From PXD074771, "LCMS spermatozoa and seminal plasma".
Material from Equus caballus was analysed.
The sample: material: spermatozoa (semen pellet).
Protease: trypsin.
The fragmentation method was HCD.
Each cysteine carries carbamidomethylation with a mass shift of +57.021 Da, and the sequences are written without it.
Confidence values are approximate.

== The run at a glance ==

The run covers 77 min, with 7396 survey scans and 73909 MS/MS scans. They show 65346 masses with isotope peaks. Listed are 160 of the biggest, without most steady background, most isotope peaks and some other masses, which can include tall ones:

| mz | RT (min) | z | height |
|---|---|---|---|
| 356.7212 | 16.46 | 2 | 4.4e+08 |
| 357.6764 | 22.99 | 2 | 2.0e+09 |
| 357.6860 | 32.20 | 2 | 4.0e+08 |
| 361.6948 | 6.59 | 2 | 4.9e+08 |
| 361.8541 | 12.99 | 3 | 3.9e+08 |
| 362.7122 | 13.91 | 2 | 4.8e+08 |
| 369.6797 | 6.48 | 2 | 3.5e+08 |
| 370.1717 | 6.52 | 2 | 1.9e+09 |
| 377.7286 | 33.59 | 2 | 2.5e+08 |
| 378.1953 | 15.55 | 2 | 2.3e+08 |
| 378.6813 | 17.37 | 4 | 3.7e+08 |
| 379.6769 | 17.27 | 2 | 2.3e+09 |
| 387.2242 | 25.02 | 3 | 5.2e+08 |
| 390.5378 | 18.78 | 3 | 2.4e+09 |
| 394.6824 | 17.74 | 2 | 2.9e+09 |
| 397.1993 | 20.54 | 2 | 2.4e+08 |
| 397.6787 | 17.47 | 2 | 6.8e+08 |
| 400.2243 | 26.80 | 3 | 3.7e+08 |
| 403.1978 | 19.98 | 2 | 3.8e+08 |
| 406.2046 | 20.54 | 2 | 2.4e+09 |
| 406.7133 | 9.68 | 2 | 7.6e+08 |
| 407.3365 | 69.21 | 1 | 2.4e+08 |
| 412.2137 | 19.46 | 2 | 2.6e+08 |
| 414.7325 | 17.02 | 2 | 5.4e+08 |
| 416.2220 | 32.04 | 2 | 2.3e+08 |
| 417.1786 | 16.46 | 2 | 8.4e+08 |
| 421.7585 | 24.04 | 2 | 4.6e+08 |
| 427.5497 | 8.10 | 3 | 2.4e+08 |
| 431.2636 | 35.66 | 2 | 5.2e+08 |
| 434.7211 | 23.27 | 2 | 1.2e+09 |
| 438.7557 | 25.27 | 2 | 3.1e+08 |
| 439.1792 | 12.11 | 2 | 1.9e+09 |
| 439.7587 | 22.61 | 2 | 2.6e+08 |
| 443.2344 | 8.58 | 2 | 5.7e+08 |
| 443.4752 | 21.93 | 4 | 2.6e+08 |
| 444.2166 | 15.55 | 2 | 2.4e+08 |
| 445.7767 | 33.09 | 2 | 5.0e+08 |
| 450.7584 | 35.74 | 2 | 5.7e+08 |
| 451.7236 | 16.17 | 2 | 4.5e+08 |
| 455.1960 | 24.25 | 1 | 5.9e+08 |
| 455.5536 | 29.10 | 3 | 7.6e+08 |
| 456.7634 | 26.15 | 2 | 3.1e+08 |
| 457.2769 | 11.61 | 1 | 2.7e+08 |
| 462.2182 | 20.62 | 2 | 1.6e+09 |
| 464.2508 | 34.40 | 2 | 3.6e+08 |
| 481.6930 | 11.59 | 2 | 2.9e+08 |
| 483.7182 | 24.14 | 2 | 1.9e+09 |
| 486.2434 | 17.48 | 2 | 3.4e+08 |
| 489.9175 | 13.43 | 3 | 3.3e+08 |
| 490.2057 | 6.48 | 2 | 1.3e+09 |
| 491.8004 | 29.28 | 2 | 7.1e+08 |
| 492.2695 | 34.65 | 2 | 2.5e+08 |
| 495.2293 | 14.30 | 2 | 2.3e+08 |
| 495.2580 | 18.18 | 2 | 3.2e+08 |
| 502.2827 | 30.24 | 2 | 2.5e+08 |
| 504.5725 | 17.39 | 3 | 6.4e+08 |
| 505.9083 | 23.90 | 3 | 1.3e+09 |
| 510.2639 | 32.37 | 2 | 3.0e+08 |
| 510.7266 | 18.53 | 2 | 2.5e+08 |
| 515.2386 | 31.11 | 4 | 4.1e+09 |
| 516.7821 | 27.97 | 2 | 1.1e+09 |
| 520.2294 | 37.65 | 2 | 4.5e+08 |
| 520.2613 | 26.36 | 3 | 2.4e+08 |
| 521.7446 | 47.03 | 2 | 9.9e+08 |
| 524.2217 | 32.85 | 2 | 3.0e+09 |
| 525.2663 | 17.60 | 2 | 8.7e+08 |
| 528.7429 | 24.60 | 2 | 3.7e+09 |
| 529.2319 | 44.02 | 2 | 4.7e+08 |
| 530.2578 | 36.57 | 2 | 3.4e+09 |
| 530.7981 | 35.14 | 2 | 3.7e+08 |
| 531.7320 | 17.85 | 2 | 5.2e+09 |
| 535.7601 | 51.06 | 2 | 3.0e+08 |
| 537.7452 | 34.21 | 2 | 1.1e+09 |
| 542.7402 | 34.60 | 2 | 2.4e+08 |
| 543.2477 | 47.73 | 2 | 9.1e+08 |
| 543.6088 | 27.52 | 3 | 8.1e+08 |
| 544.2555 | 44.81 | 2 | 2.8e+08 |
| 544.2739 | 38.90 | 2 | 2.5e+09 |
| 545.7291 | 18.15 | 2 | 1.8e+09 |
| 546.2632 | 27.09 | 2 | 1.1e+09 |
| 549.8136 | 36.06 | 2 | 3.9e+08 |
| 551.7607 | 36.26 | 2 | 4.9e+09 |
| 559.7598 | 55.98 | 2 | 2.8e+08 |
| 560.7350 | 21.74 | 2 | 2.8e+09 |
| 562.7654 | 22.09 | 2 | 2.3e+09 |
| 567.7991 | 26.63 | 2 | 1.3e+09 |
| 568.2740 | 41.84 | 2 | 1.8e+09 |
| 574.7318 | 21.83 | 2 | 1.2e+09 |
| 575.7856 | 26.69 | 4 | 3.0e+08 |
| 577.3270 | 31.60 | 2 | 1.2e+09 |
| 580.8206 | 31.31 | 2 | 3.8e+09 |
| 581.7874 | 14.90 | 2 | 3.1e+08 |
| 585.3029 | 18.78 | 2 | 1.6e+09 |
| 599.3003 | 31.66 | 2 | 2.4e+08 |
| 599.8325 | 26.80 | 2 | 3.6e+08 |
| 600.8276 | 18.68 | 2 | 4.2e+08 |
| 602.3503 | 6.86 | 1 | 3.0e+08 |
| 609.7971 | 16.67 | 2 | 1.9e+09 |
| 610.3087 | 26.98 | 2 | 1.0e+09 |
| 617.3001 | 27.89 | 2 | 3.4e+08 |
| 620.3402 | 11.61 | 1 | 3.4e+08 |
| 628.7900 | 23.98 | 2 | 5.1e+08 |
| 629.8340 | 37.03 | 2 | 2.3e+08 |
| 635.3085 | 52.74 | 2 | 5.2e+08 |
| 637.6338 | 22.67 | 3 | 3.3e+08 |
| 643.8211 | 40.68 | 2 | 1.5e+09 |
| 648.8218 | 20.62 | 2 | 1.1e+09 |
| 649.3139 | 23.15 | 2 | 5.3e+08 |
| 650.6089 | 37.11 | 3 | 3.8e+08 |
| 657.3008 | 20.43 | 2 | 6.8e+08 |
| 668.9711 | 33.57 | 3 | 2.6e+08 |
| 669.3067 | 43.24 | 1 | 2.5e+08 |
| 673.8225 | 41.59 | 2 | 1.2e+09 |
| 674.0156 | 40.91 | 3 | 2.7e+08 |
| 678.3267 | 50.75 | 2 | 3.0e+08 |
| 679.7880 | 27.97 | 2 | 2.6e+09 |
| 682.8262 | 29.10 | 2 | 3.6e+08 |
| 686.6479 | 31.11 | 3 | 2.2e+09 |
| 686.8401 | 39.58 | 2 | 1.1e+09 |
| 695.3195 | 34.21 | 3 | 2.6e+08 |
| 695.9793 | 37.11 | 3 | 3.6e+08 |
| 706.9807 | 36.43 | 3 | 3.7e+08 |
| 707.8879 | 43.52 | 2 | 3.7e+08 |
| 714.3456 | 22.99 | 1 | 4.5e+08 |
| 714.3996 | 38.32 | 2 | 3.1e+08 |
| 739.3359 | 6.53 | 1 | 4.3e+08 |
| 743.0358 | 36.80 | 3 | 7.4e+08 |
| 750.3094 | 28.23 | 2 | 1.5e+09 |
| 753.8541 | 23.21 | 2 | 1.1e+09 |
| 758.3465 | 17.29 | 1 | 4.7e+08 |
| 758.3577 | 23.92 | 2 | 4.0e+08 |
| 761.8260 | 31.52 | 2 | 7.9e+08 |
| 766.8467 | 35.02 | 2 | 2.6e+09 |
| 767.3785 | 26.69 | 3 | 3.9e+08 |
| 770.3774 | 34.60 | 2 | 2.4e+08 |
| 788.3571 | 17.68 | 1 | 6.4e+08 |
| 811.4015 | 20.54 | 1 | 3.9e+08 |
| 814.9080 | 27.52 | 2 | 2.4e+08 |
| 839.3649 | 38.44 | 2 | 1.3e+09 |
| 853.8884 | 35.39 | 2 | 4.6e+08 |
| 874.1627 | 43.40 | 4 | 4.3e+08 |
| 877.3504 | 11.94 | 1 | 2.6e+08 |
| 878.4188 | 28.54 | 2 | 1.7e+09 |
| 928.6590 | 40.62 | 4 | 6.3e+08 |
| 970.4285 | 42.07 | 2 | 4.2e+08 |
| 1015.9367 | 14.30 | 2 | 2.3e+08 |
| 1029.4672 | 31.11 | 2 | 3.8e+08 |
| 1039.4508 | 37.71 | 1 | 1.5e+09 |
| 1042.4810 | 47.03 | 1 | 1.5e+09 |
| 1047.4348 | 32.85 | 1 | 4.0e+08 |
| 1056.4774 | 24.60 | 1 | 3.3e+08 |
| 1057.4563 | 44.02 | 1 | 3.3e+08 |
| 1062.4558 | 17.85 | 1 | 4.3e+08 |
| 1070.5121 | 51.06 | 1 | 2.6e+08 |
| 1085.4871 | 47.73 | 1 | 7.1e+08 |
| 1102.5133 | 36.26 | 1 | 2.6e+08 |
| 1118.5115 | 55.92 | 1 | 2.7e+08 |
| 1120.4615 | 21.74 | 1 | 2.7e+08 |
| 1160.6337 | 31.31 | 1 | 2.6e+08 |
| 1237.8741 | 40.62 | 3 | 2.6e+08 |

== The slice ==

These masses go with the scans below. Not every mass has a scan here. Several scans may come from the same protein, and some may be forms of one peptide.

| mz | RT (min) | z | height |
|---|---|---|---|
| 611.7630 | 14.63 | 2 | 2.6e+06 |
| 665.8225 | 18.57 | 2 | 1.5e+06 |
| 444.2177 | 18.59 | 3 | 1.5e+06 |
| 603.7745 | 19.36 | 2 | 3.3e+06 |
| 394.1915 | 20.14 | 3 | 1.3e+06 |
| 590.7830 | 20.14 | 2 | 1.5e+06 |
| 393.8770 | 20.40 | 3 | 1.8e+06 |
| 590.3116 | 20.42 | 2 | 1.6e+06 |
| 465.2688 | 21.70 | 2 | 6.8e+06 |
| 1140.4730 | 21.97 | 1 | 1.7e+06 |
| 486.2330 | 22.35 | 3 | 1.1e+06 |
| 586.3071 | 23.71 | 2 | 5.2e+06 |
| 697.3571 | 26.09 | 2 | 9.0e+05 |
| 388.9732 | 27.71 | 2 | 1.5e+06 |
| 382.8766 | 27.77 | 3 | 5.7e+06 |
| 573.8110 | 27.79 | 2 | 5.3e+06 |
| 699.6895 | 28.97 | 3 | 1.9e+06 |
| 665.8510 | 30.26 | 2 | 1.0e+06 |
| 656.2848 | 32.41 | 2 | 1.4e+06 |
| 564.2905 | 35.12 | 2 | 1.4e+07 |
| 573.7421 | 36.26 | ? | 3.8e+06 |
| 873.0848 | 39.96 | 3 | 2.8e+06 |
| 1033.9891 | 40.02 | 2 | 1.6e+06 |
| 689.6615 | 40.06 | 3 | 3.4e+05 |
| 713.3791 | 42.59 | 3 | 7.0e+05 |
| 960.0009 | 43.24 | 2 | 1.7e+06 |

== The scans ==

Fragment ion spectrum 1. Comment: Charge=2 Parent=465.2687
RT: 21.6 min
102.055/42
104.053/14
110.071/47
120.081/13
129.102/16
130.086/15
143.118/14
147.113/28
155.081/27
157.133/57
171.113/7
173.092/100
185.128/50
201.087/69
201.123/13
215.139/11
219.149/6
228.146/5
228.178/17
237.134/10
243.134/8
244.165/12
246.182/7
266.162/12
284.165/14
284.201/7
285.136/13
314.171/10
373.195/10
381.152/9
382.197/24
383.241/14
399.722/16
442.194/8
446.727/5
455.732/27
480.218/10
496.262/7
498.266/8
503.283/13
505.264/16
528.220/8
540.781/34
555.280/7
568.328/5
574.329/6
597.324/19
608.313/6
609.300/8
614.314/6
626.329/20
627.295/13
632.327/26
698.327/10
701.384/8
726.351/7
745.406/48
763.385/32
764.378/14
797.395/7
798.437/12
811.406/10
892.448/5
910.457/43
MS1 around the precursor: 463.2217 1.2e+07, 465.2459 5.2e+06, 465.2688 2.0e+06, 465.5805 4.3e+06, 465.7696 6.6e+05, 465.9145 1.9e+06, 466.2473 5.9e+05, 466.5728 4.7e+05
Best match: ALIEQEVK
Est. probability: 98%
Source protein: Acyl-protein thioesterase 1 (LYPLA1, A0A3Q2I484)
Fragment ions:
102.055: imm E
129.102: y1-H2O
130.086: y1-NH3
147.113: y1
157.133: a2
185.128: b2
246.182: y2
503.283: y4
614.314: y5-H2O
632.327: y5
745.406: y6
Likely co-fragmented peptide: AELAVFHQDVHK (3+, m/z 465.25): b2 201.087, b3 314.171, y3 383.241, y4 498.266, y5 626.329, y6 763.385, y7 910.457

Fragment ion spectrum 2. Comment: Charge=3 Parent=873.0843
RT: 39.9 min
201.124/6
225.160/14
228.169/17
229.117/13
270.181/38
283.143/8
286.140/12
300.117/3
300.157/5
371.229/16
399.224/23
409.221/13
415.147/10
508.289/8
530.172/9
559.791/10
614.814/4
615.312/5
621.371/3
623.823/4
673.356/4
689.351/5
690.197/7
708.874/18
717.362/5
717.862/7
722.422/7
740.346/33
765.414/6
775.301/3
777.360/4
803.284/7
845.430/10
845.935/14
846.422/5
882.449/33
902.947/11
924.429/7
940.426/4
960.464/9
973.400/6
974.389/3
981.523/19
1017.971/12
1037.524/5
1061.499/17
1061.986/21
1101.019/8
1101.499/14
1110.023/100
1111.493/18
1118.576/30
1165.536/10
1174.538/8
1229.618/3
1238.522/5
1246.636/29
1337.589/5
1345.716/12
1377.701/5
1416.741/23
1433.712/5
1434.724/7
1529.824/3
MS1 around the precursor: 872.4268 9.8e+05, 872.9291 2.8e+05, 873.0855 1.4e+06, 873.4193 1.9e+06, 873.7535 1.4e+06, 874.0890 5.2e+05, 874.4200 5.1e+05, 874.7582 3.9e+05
Best match: LGVEPSDDDCIAVQHVCTIVSFR
Est. probability: 99%
Source protein: hexokinase (HK1, A0A3Q2H007)
Fragment ions:
201.124: int. VE-CO
229.117: int. VE
270.181: b3
286.140: int. GVE
300.117: int. PSD
371.229: a4
399.224: b4
409.221: y3
415.147: int. PSDD
508.289: y4
530.172: int. PSDDD
559.791: y9^2
614.814: y10-H2O^2
615.312: y10-NH3^2
621.371: y5
623.823: y10^2
673.356: y11^2
708.874: y12^2
722.422: y6
765.414: y13^2
845.430: y14^2
845.935: y14^2 iso1
882.449: y7
902.947: y15^2
960.464: y16^2
981.523: y8
1017.971: y17^2
1061.499: y18^2
1101.019: y19-H2O^2
1101.499: y19-NH3^2
1110.023: y19^2
1118.576: y9
1165.536: y20-H2O^2
1174.538: y20^2
1229.618: y10-NH3
1246.636: y10
1345.716: y11
1416.741: y12
1529.824: y13

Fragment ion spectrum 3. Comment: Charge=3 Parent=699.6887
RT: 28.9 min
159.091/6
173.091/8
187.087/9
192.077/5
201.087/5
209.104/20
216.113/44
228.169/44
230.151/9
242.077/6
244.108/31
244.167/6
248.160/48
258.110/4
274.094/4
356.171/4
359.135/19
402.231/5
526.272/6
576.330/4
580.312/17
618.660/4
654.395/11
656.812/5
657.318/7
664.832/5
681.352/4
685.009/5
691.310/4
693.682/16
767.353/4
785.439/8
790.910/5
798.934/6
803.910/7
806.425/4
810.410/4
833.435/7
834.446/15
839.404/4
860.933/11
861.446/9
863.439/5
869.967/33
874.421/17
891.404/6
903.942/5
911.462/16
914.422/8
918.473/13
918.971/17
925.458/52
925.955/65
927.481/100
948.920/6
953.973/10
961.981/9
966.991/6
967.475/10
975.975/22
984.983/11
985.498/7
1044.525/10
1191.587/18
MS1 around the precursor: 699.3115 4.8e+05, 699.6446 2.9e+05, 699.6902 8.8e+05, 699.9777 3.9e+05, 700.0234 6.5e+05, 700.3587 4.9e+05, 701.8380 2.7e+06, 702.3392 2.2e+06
Best match: GWDAACERPIRPPLTETK
Est. probability: 99%
Source protein: hexokinase (HK1, A0A3Q2H007)
Fragment ions:
159.091: imm W
216.113: a2
230.151: y2-H2O
244.108: b2
248.160: y2
258.110: int. DAA
359.135: b3
580.312: y15^3
618.660: y16^3
654.395: y11^2
656.812: b11^2
657.318: b11^2 iso1
693.682: parent-H2O^3
785.439: y7
798.934: y13^2
810.410: b14^2
834.446: y14^2
860.933: b15^2
861.446: y15-NH3^2
869.967: y15^2
918.473: y16-H2O^2
918.971: y16-NH3^2
925.458: b16^2
925.955: b16^2 iso1
927.481: y16^2
967.475: b17-NH3^2
975.975: b17^2

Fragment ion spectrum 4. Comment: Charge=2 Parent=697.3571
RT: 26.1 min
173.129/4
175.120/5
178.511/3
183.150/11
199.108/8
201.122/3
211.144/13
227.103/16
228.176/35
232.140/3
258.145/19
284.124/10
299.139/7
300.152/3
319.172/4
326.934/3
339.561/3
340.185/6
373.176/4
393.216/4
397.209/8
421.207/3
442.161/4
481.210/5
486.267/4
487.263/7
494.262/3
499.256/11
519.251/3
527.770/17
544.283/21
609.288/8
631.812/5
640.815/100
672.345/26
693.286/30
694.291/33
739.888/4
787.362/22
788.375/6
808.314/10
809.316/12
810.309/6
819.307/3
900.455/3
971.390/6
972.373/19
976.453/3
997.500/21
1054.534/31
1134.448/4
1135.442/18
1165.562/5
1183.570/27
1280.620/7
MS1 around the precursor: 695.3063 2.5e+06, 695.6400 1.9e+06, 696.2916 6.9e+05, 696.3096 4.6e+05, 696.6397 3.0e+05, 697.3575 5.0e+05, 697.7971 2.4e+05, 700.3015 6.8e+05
Best match: IPEGPIDQGPASGR
Est. probability: 99%
Source protein: Alpha-(1,6)-fucosyltransferase (FUT8, F7DPM9)
Fragment ions:
175.120: y1
183.150: a2
199.108: int. PE-CO
211.144: b2
227.103: int. PE
232.140: y2
284.124: int. PEG
319.172: y3
340.185: b3
397.209: b4
487.263: y5
494.262: b5
499.256: y10^2
519.251: y11-NH3^2
527.770: y11^2
544.283: y6
609.288: int. PEGPID
631.812: y13-H2O^2
640.815: y13^2
672.345: y7
787.362: y8
900.455: y9
997.500: y10
1054.534: y11
1165.562: y12-H2O
1183.570: y12
1280.620: y13
Likely co-fragmented peptide: SGIYYDPDCSSK (2+, m/z 696.29): b3 258.145, b4 421.207, y4 481.210, y6 693.286, y7 808.314

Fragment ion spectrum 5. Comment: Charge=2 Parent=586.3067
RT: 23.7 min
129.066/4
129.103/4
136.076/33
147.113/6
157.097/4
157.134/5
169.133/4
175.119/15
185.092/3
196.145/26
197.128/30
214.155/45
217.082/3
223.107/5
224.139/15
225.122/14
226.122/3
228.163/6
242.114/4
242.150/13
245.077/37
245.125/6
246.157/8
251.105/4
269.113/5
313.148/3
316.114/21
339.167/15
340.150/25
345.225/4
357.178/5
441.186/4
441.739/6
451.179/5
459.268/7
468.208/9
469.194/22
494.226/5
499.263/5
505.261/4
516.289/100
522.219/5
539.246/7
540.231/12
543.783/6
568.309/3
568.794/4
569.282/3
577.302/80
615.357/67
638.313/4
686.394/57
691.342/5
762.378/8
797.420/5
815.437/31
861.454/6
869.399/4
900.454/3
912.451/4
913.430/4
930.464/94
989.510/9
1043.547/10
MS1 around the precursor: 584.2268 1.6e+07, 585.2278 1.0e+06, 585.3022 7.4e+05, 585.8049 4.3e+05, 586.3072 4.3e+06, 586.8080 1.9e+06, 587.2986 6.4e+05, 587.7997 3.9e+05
Best match: QLDEAVGNVAR
Est. probability: 99%
Source protein: A-kinase anchoring protein 4 (AKAP4, F6Y5Z4)
Fragment ions:
129.103: int. VG-CO
157.097: int. VG
175.119: y1
214.155: a2
217.082: int. DE-CO
224.139: b2-H2O
225.122: b2-NH3
242.150: b2
245.077: int. DE
246.157: y2
316.114: int. DEA
339.167: b3-H2O
340.150: b3-NH3
345.225: y3
357.178: b3
459.268: y4
468.208: b4-H2O
469.194: b4-NH3
499.263: y5-NH3
516.289: y5
539.246: b5-H2O
540.231: b5-NH3
577.302: parent-H2O^2
615.357: y6
638.313: b6-H2O
686.394: y7
797.420: y8-H2O
815.437: y8
912.451: y9-H2O
913.430: y9-NH3
930.464: y9
1043.547: y10

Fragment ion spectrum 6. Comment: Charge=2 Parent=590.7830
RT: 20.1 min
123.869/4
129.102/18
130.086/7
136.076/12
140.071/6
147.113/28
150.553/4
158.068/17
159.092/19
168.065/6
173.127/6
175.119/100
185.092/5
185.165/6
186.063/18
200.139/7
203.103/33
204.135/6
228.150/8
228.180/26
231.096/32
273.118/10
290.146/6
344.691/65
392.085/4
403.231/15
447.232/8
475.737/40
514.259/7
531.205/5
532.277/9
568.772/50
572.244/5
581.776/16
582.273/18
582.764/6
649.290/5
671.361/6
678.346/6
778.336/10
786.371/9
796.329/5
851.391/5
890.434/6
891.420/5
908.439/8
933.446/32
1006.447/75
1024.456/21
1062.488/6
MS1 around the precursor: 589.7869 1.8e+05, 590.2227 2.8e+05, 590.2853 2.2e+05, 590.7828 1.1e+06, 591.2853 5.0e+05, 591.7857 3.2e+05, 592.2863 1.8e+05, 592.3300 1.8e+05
Best match: TEFDREIDR
Est. probability: 99%
Source protein: hexokinase (HK1, A0A3Q2H007)
Fragment ions:
175.119: y1
203.103: a2
231.096: b2
273.118: y2-NH3
290.146: y2
344.691: y5^2
403.231: y3
475.737: y7^2
514.259: y4-H2O
532.277: y4
581.776: parent-H2O^2
582.273: parent-NH3^2
649.290: b5
778.336: b6
786.371: y6-NH3
891.420: b7
933.446: y7-NH3
1006.447: b8
1062.488: y8-NH3

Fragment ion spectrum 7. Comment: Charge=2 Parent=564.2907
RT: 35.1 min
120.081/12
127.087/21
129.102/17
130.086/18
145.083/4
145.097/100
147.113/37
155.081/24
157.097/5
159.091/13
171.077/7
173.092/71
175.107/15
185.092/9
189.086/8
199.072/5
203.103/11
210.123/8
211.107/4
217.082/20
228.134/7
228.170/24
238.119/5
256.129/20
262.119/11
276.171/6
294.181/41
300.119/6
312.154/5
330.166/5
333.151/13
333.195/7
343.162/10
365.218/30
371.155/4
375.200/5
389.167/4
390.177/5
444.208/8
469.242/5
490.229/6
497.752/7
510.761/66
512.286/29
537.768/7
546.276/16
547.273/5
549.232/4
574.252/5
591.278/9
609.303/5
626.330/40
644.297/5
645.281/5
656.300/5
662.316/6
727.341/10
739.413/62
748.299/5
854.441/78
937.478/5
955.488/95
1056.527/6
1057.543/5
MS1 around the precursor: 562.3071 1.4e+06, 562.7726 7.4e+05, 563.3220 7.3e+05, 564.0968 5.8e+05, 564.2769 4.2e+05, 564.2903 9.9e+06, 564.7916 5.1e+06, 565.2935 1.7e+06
Best match: ATTDLNFAFK
Est. probability: 99%
Source protein: Equatorin (A0A9L0TDE5)
Fragment ions:
120.081: imm F
129.102: y1-H2O
130.086: y1-NH3
145.097: a2
147.113: y1
155.081: b2-H2O
173.092: b2
175.107: int. TT-CO
185.092: int. TT-H2O
189.086: int. TD-CO
199.072: int. TD-H2O
203.103: int. TT
217.082: int. TD
228.134: int. LN
256.129: b3-H2O
262.119: int. NF
276.171: y2-H2O
294.181: y2
312.154: int. TDL-H2O
330.166: int. TDL
343.162: int. DLN
365.218: y3
371.155: b4-H2O
375.200: int. LNF
389.167: b4
444.208: int. TDLN
469.242: y8-H2O^2
490.229: int. DLNF
512.286: y4
609.303: y5-NH3
626.330: y5
739.413: y6
854.441: y7
937.478: y8-H2O
955.488: y8
1056.527: y9

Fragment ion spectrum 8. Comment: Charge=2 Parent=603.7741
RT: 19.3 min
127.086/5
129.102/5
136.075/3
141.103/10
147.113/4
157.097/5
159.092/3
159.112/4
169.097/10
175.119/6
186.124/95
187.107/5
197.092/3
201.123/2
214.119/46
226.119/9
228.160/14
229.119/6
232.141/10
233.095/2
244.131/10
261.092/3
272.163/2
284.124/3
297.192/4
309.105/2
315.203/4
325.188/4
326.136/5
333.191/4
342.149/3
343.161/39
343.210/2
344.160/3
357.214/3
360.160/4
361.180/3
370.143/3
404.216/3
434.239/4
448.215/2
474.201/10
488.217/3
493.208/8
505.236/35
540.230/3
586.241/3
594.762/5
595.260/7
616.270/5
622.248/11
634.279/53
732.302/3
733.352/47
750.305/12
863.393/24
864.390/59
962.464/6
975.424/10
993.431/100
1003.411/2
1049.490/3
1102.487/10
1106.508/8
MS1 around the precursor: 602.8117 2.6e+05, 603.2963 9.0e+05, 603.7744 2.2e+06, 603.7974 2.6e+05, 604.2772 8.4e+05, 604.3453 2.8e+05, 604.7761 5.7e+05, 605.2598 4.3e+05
Best match: NVEMVEGSEGR
Est. probability: 99%
Source protein: hexokinase (HK1, A0A3Q2H007)
Fragment ions:
175.119: y1
186.124: a2
197.092: b2-NH3
201.123: int. VE-CO
214.119: b2
229.119: int. VE
232.141: y2
233.095: int. EM-CO
261.092: int. EM
326.136: b3-NH3
342.149: int. VEM-H2O
343.161: b3
344.160: y3-NH3
360.160: int. VEM
361.180: y3
448.215: y4
474.201: b4
505.236: y5
595.260: parent-NH3^2
616.270: y6-H2O
634.279: y6
733.352: y7
864.390: y8
993.431: y9

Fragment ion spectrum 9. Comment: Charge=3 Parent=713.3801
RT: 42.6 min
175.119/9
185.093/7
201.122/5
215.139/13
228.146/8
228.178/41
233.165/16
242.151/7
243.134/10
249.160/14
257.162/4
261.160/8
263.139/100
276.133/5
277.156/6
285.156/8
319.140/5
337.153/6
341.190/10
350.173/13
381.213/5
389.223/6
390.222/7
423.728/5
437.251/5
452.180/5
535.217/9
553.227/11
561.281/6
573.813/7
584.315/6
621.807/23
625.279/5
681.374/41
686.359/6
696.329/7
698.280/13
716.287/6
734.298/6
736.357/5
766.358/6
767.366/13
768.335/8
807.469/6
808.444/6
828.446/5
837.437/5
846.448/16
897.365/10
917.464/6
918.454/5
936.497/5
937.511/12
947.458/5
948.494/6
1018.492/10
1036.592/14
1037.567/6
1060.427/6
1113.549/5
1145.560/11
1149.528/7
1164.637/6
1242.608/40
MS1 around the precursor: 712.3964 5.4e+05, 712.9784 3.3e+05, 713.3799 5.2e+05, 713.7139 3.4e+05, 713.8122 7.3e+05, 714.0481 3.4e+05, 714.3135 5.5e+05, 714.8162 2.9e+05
Best match: LENGLLQKPPMGWLAWER
Est. probability: 75%
Source protein: Alpha-galactosidase (NAGA, A0A3Q2HXM5), if the peptide is right
Fragment ions:
175.119: y1
215.139: a2
243.134: b2
561.281: y4
621.807: y10^2
917.464: y7
948.494: y16^2
1145.560: y9
1242.608: y10

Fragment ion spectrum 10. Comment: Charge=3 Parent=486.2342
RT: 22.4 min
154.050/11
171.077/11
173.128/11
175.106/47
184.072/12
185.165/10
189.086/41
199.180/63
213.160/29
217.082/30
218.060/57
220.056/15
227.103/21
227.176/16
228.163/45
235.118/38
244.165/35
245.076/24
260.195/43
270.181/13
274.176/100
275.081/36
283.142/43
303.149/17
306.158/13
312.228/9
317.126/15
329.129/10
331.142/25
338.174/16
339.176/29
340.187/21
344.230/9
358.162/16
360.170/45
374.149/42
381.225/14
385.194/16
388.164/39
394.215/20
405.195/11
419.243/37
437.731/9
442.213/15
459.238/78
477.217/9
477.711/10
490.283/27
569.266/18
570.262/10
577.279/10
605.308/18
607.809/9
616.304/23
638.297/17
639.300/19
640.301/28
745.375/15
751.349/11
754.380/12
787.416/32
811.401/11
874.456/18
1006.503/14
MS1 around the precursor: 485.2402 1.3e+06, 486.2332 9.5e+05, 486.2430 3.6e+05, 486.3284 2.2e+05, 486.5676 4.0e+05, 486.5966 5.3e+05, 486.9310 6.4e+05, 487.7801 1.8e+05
Best match: SEPHSLSNDALMR
Est. probability: 90%
Source protein: Diablo IAP-binding mitochondrial protein (DIABLO, F7D7B2)
Fragment ions:
189.086: a2
217.082: b2
306.158: y2
419.243: y3
490.283: y4
605.308: y5
1006.503: y9

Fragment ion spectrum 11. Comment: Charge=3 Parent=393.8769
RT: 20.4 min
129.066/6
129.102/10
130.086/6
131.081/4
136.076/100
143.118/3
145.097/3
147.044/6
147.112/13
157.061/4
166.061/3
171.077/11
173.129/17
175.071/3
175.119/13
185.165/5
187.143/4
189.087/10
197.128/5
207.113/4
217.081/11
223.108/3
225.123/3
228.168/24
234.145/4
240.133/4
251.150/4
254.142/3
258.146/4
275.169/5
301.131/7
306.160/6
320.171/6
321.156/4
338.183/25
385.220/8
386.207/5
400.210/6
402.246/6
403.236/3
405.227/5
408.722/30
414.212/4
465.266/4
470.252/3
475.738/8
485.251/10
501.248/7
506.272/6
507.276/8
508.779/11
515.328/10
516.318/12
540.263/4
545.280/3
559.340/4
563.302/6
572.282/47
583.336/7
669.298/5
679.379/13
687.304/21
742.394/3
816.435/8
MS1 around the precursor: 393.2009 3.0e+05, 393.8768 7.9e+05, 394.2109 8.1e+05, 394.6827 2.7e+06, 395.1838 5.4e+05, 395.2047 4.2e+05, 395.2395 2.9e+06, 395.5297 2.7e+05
Best match: YSIHYIQQK
Est. probability: 99%
Source protein: Lysosomal Pro-X carboxypeptidase (PRCP, F6UJZ8)
Fragment ions:
129.102: y1-H2O
130.086: y1-NH3
136.076: imm Y
147.112: y1
223.108: a2
258.146: y2-NH3
275.169: y2
320.171: int. SIH-H2O
338.183: int. SIH
385.220: y3-H2O
386.207: y3-NH3
400.210: y6-NH3^2
403.236: y3
408.722: y6^2
414.212: int. IHY
465.266: y7^2
501.248: b4
508.779: y8^2
516.318: y4
679.379: y5
816.435: y6

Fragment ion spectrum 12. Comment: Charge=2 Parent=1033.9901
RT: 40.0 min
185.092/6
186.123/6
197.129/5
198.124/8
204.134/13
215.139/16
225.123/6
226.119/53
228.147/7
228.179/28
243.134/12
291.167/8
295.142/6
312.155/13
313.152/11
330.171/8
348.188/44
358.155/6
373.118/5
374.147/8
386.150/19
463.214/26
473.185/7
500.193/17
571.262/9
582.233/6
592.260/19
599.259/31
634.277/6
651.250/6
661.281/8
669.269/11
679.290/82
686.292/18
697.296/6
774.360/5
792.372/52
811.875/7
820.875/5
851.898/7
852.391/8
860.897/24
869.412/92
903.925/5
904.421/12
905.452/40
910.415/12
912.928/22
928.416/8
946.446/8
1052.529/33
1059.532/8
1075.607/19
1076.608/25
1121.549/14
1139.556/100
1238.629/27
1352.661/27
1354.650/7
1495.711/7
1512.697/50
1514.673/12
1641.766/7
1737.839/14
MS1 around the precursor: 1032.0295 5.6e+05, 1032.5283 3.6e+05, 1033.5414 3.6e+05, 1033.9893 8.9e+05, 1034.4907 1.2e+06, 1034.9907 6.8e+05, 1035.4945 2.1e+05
Best match: ELSPQCNVSFLLSEDGSGK
Est. probability: 99%
Source protein: hexokinase (HK1, A0A3Q2H007)
Fragment ions:
185.092: int. SP
186.123: y2-H2O
198.124: int. PQ-CO
204.134: y2
215.139: a2
225.123: b2-H2O
226.119: int. PQ
243.134: b2
291.167: y3
295.142: int. SPQ-H2O
312.155: b3-H2O
313.152: int. SPQ
330.171: b3
348.188: y4
374.147: int. CNV
386.150: int. PQC
463.214: y5
500.193: int. PQCN
592.260: y6
599.259: int. PQCNV
661.281: y7-H2O
679.290: y7
686.292: int. PQCNVS
697.296: b6-H2O
774.360: y8-H2O
792.372: y8
811.875: y15-H2O^2
820.875: y15^2
860.897: y16-NH3^2
869.412: y16^2
903.925: y17-H2O^2
904.421: y17-NH3^2
905.452: y9
910.415: b8-H2O
912.928: y17^2
928.416: b8
1052.529: y10
1121.549: y11-H2O
1139.556: y11
1238.629: y12
1352.661: y13
1512.697: y14

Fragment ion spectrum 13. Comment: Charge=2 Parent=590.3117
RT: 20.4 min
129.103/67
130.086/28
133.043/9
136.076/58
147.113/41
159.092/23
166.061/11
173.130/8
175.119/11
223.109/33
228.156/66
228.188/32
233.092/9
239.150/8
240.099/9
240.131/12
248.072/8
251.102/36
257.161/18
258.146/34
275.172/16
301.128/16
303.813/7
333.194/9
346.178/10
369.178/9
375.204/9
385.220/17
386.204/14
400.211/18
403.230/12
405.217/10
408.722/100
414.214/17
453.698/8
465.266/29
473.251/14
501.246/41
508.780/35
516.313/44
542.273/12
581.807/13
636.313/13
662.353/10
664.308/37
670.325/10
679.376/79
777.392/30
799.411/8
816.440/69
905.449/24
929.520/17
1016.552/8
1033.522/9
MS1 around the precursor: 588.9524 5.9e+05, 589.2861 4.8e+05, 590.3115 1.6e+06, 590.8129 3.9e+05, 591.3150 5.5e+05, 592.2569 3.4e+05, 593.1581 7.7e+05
Same neutral mass as scan 11, at another charge and at about the same time. Shared peaks include that scan's y2, y3, y4, y5, y6, y6^2, y7^2 and y8^2.
Best match: YSIHYIQQK
Est. probability: 99%
Source protein: Lysosomal Pro-X carboxypeptidase (PRCP, F6UJZ8)
Fragment ions:
129.103: y1-H2O
130.086: y1-NH3
136.076: imm Y
147.113: y1
223.109: a2
233.092: b2-H2O
251.102: b2
257.161: y2-H2O
258.146: y2-NH3
275.172: y2
301.128: int. HY
346.178: b3-H2O
385.220: y3-H2O
386.204: y3-NH3
400.211: y6-NH3^2
403.230: y3
408.722: y6^2
414.214: int. IHY
465.266: y7^2
473.251: a4
501.246: b4
508.780: y8^2
516.313: y4
542.273: int. HYIQ
636.313: a5
662.353: y5-NH3
664.308: b5
679.376: y5
777.392: b6
799.411: y6-NH3
816.440: y6
905.449: b7
929.520: y7
1016.552: y8

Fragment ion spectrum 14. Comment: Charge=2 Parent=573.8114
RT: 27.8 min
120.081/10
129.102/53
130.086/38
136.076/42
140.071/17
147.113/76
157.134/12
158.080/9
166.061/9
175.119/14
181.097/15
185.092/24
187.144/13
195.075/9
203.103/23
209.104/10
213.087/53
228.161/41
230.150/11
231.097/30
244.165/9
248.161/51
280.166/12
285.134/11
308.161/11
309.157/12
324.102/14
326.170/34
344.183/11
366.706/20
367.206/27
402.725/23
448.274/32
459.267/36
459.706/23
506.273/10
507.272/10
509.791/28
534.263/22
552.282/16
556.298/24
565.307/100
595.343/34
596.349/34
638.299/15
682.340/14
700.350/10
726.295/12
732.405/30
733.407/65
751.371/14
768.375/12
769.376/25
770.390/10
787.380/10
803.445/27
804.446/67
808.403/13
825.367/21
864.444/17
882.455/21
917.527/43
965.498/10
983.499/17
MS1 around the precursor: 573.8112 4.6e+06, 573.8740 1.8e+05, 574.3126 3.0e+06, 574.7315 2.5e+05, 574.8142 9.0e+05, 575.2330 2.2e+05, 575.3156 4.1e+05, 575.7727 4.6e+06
Best match: ETLAHFSLTK
Est. probability: 99%
Source protein: hexokinase (HK1, A0A3Q2H007)
Fragment ions:
120.081: imm F
129.102: y1-H2O
130.086: y1-NH3
147.113: y1
203.103: a2
209.104: int. AH
213.087: b2-H2O
230.150: y2-H2O
231.097: b2
248.161: y2
285.134: int. HF
326.170: b3-H2O
344.183: b3
366.706: y6^2
448.274: y4
534.263: b5-H2O
552.282: b5
565.307: parent-NH3^2
595.343: y5
732.405: y6
768.375: b7-H2O
803.445: y7

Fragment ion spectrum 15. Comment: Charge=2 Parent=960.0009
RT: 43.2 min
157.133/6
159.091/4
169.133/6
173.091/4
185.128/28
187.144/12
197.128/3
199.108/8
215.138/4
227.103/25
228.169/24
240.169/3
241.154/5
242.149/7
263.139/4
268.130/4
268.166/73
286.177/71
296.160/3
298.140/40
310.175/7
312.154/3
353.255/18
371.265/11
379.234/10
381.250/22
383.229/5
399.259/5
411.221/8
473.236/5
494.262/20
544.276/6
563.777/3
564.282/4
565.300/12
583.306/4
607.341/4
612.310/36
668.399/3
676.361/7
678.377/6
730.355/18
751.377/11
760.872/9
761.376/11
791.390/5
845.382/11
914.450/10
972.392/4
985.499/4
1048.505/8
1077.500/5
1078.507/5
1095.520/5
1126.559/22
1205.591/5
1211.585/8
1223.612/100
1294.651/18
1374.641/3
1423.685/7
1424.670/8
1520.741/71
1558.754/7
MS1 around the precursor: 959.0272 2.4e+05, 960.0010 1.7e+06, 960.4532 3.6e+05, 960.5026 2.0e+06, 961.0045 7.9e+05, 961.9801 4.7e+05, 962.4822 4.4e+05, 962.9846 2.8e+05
Best match: LATLPEAPPAIDWAYYK
Est. probability: 99%
Source protein: ATP synthase peripheral stalk subunit d (ATP5PD, A0A9L0TAI0)
Fragment ions:
157.133: a2
159.091: imm W
173.091: int. AT
185.128: b2
187.144: int. TL-CO
197.128: int. TL-H2O
199.108: int. PE-CO
215.138: int. TL
227.103: int. PE
268.166: b3-H2O
286.177: b3
298.140: int. PEA
310.175: y2
371.265: a4
379.234: int. PPAI
381.250: b4-H2O
383.229: int. ATLP
399.259: b4
411.221: int. LPEA
473.236: y3
494.262: int. PPAID
544.276: y4
563.777: y9^2
564.282: y9^2 iso1
607.341: b6-H2O
612.310: y10^2
678.377: b7-H2O
730.355: y5
760.872: y13^2
761.376: y13^2 iso1
845.382: y6
1126.559: y9
1205.591: y10-H2O
1223.612: y10
1294.651: y11
1423.685: y12
1520.741: y13

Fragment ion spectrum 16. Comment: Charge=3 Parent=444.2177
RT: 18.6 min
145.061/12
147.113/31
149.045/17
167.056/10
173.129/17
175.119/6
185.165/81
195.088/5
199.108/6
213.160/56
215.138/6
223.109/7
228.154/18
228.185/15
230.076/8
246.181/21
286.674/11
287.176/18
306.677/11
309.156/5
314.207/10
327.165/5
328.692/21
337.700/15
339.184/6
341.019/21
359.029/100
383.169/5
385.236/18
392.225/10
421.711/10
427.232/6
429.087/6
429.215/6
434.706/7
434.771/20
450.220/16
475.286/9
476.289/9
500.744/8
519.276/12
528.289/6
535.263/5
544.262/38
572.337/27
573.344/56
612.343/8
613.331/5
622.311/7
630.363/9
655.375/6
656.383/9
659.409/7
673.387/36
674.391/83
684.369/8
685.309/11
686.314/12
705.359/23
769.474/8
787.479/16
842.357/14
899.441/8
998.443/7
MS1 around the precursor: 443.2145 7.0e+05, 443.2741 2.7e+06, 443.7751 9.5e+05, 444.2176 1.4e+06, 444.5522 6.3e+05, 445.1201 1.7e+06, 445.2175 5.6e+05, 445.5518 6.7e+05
Best match: SGVSTGHWSGEVK
Est. probability: 99%
Source protein: Alpha-(1,6)-fucosyltransferase (FUT8, F7DPM9)
Fragment ions:
145.061: b2
147.113: y1
246.181: y2
421.711: y7^2
450.220: y8^2
500.744: y9^2
519.276: y5
544.262: y10^2
622.311: y12^2
705.359: y6
899.441: y8

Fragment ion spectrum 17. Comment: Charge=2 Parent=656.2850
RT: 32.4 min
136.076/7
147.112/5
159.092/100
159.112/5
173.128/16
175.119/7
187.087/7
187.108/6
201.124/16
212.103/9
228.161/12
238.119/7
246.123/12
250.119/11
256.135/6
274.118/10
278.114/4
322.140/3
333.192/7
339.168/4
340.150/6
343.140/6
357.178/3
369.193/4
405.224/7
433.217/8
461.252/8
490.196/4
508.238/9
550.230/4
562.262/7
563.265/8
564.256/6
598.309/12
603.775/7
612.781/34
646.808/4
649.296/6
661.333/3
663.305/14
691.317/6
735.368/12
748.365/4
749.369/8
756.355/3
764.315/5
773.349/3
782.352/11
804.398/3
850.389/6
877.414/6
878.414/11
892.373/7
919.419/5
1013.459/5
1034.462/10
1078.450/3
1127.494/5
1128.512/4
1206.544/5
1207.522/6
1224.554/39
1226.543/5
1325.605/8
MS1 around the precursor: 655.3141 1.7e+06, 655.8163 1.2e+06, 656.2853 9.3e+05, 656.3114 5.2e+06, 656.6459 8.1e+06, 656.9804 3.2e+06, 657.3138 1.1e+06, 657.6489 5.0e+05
Best match: NYDDIQDSWR
Est. probability: 99%
Source protein: Alpha-galactosidase (NAGA, A0A3Q2HXM5)
Fragment ions:
136.076: imm Y
159.092: imm W
175.119: y1
250.119: a2
278.114: b2
357.178: int. DIQ
563.265: y4
691.317: y5
804.398: y6
919.419: y7
1034.462: y8

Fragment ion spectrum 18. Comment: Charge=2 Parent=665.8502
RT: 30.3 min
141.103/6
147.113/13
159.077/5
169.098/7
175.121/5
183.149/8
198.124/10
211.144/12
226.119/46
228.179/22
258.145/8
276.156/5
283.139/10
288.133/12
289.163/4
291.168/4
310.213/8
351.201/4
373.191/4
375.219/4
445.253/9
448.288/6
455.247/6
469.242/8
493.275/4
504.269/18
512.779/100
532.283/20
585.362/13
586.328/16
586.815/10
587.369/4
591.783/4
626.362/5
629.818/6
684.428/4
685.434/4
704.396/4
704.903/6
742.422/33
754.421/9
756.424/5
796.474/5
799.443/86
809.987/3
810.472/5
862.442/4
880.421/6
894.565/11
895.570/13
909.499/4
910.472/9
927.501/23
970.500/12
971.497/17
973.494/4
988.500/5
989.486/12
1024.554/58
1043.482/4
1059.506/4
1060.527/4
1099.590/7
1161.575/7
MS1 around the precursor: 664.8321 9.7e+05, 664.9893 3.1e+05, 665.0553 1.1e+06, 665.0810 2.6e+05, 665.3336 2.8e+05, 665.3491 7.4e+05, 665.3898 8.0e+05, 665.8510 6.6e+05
Best match: ASFPQGPISGVNR with an M+1 precursor
Est. probability: 99%
Source protein: Acyl-protein thioesterase 1 (LYPLA1, A0A3Q2I484)
Fragment ions:
159.077: b2
175.121: y1
183.149: int. PI-CO
198.124: int. PQ-CO
211.144: int. PI
226.119: int. PQ
258.145: int. ISG
283.139: int. PQG
288.133: b3-H2O
289.163: y2
373.191: int. FPQ
445.253: y4
455.247: y9-H2O^2
493.275: int. PQGPI
504.269: y10-NH3^2
512.779: y10^2
532.283: y5
742.422: y7
799.443: y8
909.499: y9-H2O
910.472: y9-NH3
927.501: y9
1024.554: y10

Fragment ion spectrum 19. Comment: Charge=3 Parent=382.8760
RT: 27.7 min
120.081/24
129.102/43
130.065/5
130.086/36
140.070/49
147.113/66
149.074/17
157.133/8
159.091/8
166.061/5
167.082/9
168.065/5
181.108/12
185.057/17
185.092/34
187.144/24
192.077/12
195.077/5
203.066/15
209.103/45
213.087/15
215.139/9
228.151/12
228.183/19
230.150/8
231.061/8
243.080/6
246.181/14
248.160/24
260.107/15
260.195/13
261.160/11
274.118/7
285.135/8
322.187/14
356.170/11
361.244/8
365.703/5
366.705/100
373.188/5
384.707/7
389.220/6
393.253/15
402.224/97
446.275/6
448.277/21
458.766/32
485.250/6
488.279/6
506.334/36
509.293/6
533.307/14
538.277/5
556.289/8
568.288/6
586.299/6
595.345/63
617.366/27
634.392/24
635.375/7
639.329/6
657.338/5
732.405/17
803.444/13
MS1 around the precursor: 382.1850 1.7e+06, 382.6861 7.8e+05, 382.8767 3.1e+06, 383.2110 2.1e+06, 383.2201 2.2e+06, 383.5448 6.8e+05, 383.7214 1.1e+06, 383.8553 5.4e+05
Same neutral mass as scan 14, in a different charge state and at about the same time. Shared peaks include that scan's y1, y2, y4, y5, y6, y6^2 and y7.
Best match: ETLAHFSLTK
Est. probability: 99%
Source protein: hexokinase (HK1, A0A3Q2H007)
Fragment ions:
120.081: imm F
129.102: y1-H2O
130.086: y1-NH3
147.113: y1
181.108: int. AH-CO
187.144: int. TL-CO
209.103: int. AH
213.087: b2-H2O
215.139: int. TL
230.150: y2-H2O
248.160: y2
285.135: int. HF
322.187: int. LAH
356.170: int. AHF
361.244: y3
366.705: y6^2
402.224: y7^2
448.277: y4
458.766: y8^2
485.250: int. HFSL
509.293: y9^2
595.345: y5
732.405: y6
803.444: y7

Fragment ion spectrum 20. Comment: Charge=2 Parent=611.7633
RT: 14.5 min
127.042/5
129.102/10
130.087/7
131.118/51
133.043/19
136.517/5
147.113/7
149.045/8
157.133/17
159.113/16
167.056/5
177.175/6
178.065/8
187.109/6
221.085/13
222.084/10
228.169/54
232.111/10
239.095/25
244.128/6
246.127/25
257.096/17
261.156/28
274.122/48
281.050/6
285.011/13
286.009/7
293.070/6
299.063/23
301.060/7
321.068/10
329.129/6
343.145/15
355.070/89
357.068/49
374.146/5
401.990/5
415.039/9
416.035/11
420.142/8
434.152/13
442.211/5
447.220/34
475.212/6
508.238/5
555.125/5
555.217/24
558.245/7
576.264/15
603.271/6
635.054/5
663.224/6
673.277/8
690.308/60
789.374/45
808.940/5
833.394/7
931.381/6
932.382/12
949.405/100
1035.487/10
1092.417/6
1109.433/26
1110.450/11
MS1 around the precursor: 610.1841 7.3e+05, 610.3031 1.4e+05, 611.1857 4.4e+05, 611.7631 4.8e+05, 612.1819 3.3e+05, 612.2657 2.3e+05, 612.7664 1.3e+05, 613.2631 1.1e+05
Best match: LCCVNEGENK
Est. probability: 99%
Source protein: Beta-defensin (DEFB128, F7BFI4)
Fragment ions:
129.102: y1-H2O
130.087: y1-NH3
133.043: imm C(cam)
147.113: y1
244.128: y2-NH3
246.127: a2
261.156: y2
274.122: b2
321.068: int. CC
434.152: b3
447.220: y4
475.212: y8^2
555.217: y9^2
558.245: y5-H2O
576.264: y5
673.277: y6-NH3
690.308: y6
789.374: y7
932.382: y8-NH3
949.405: y8
1092.417: y9-NH3
1109.433: y9

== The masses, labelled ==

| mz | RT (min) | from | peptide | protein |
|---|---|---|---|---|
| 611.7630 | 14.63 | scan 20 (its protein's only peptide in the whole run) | LCCVNEGENK | DEFB128 (rests on one peptide) |
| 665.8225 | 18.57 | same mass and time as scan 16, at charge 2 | SGVSTGHWSGEVK | FUT8 |
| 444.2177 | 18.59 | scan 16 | SGVSTGHWSGEVK | FUT8 |
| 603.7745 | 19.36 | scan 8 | NVEMVEGSEGR | HK1 |
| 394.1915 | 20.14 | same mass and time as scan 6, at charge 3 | TEFDREIDR | HK1 |
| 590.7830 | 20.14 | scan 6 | TEFDREIDR | HK1 |
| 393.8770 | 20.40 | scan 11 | YSIHYIQQK | PRCP |
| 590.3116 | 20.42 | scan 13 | YSIHYIQQK | PRCP |
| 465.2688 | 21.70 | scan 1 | ALIEQEVK | LYPLA1 |
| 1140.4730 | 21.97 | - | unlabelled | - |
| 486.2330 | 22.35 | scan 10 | SEPHSLSNDALMR | DIABLO |
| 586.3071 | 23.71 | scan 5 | QLDEAVGNVAR | AKAP4 |
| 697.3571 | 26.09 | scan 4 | IPEGPIDQGPASGR | FUT8 |
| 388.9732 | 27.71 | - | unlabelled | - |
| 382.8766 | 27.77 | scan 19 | ETLAHFSLTK | HK1 |
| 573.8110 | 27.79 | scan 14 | ETLAHFSLTK | HK1 |
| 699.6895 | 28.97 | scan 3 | GWDAACERPIRPPLTETK | HK1 |
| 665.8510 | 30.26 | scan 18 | ASFPQGPISGVNR with an M+1 precursor | LYPLA1 |
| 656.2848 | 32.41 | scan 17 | NYDDIQDSWR | NAGA |
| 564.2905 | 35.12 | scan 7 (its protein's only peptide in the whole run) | ATTDLNFAFK | Equatorin (A0A9L0TDE5) (rests on one peptide) |
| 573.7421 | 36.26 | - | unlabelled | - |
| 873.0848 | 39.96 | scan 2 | LGVEPSDDDCIAVQHVCTIVSFR | HK1 |
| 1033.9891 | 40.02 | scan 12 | ELSPQCNVSFLLSEDGSGK | HK1 |
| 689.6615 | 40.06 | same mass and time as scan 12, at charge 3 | ELSPQCNVSFLLSEDGSGK | HK1 |
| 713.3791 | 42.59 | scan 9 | LENGLLQKPPMGWLAWER (uncertain) | NAGA, if the peptide is right |
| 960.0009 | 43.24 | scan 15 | LATLPEAPPAIDWAYYK | ATP5PD |

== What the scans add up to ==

- Scans 1 and 18: 2 peptides of Acyl-protein thioesterase 1 (LYPLA1, A0A3Q2I484). These scans cover residues 130-137 and 182-194 of its 262 residues.
- Scans 2, 3, 6, 8, 12, 14 and 19: 6 peptides of hexokinase (HK1, A0A3Q2H007). These scans cover residues 8-25, 279-287, 363-385, 476-485, 696-706 and 885-903 of its 919 residues.
- Scans 4 and 16: 2 peptides of Alpha-(1,6)-fucosyltransferase (FUT8, F7DPM9). These scans cover residues 69-82 and 270-282 of its 575 residues.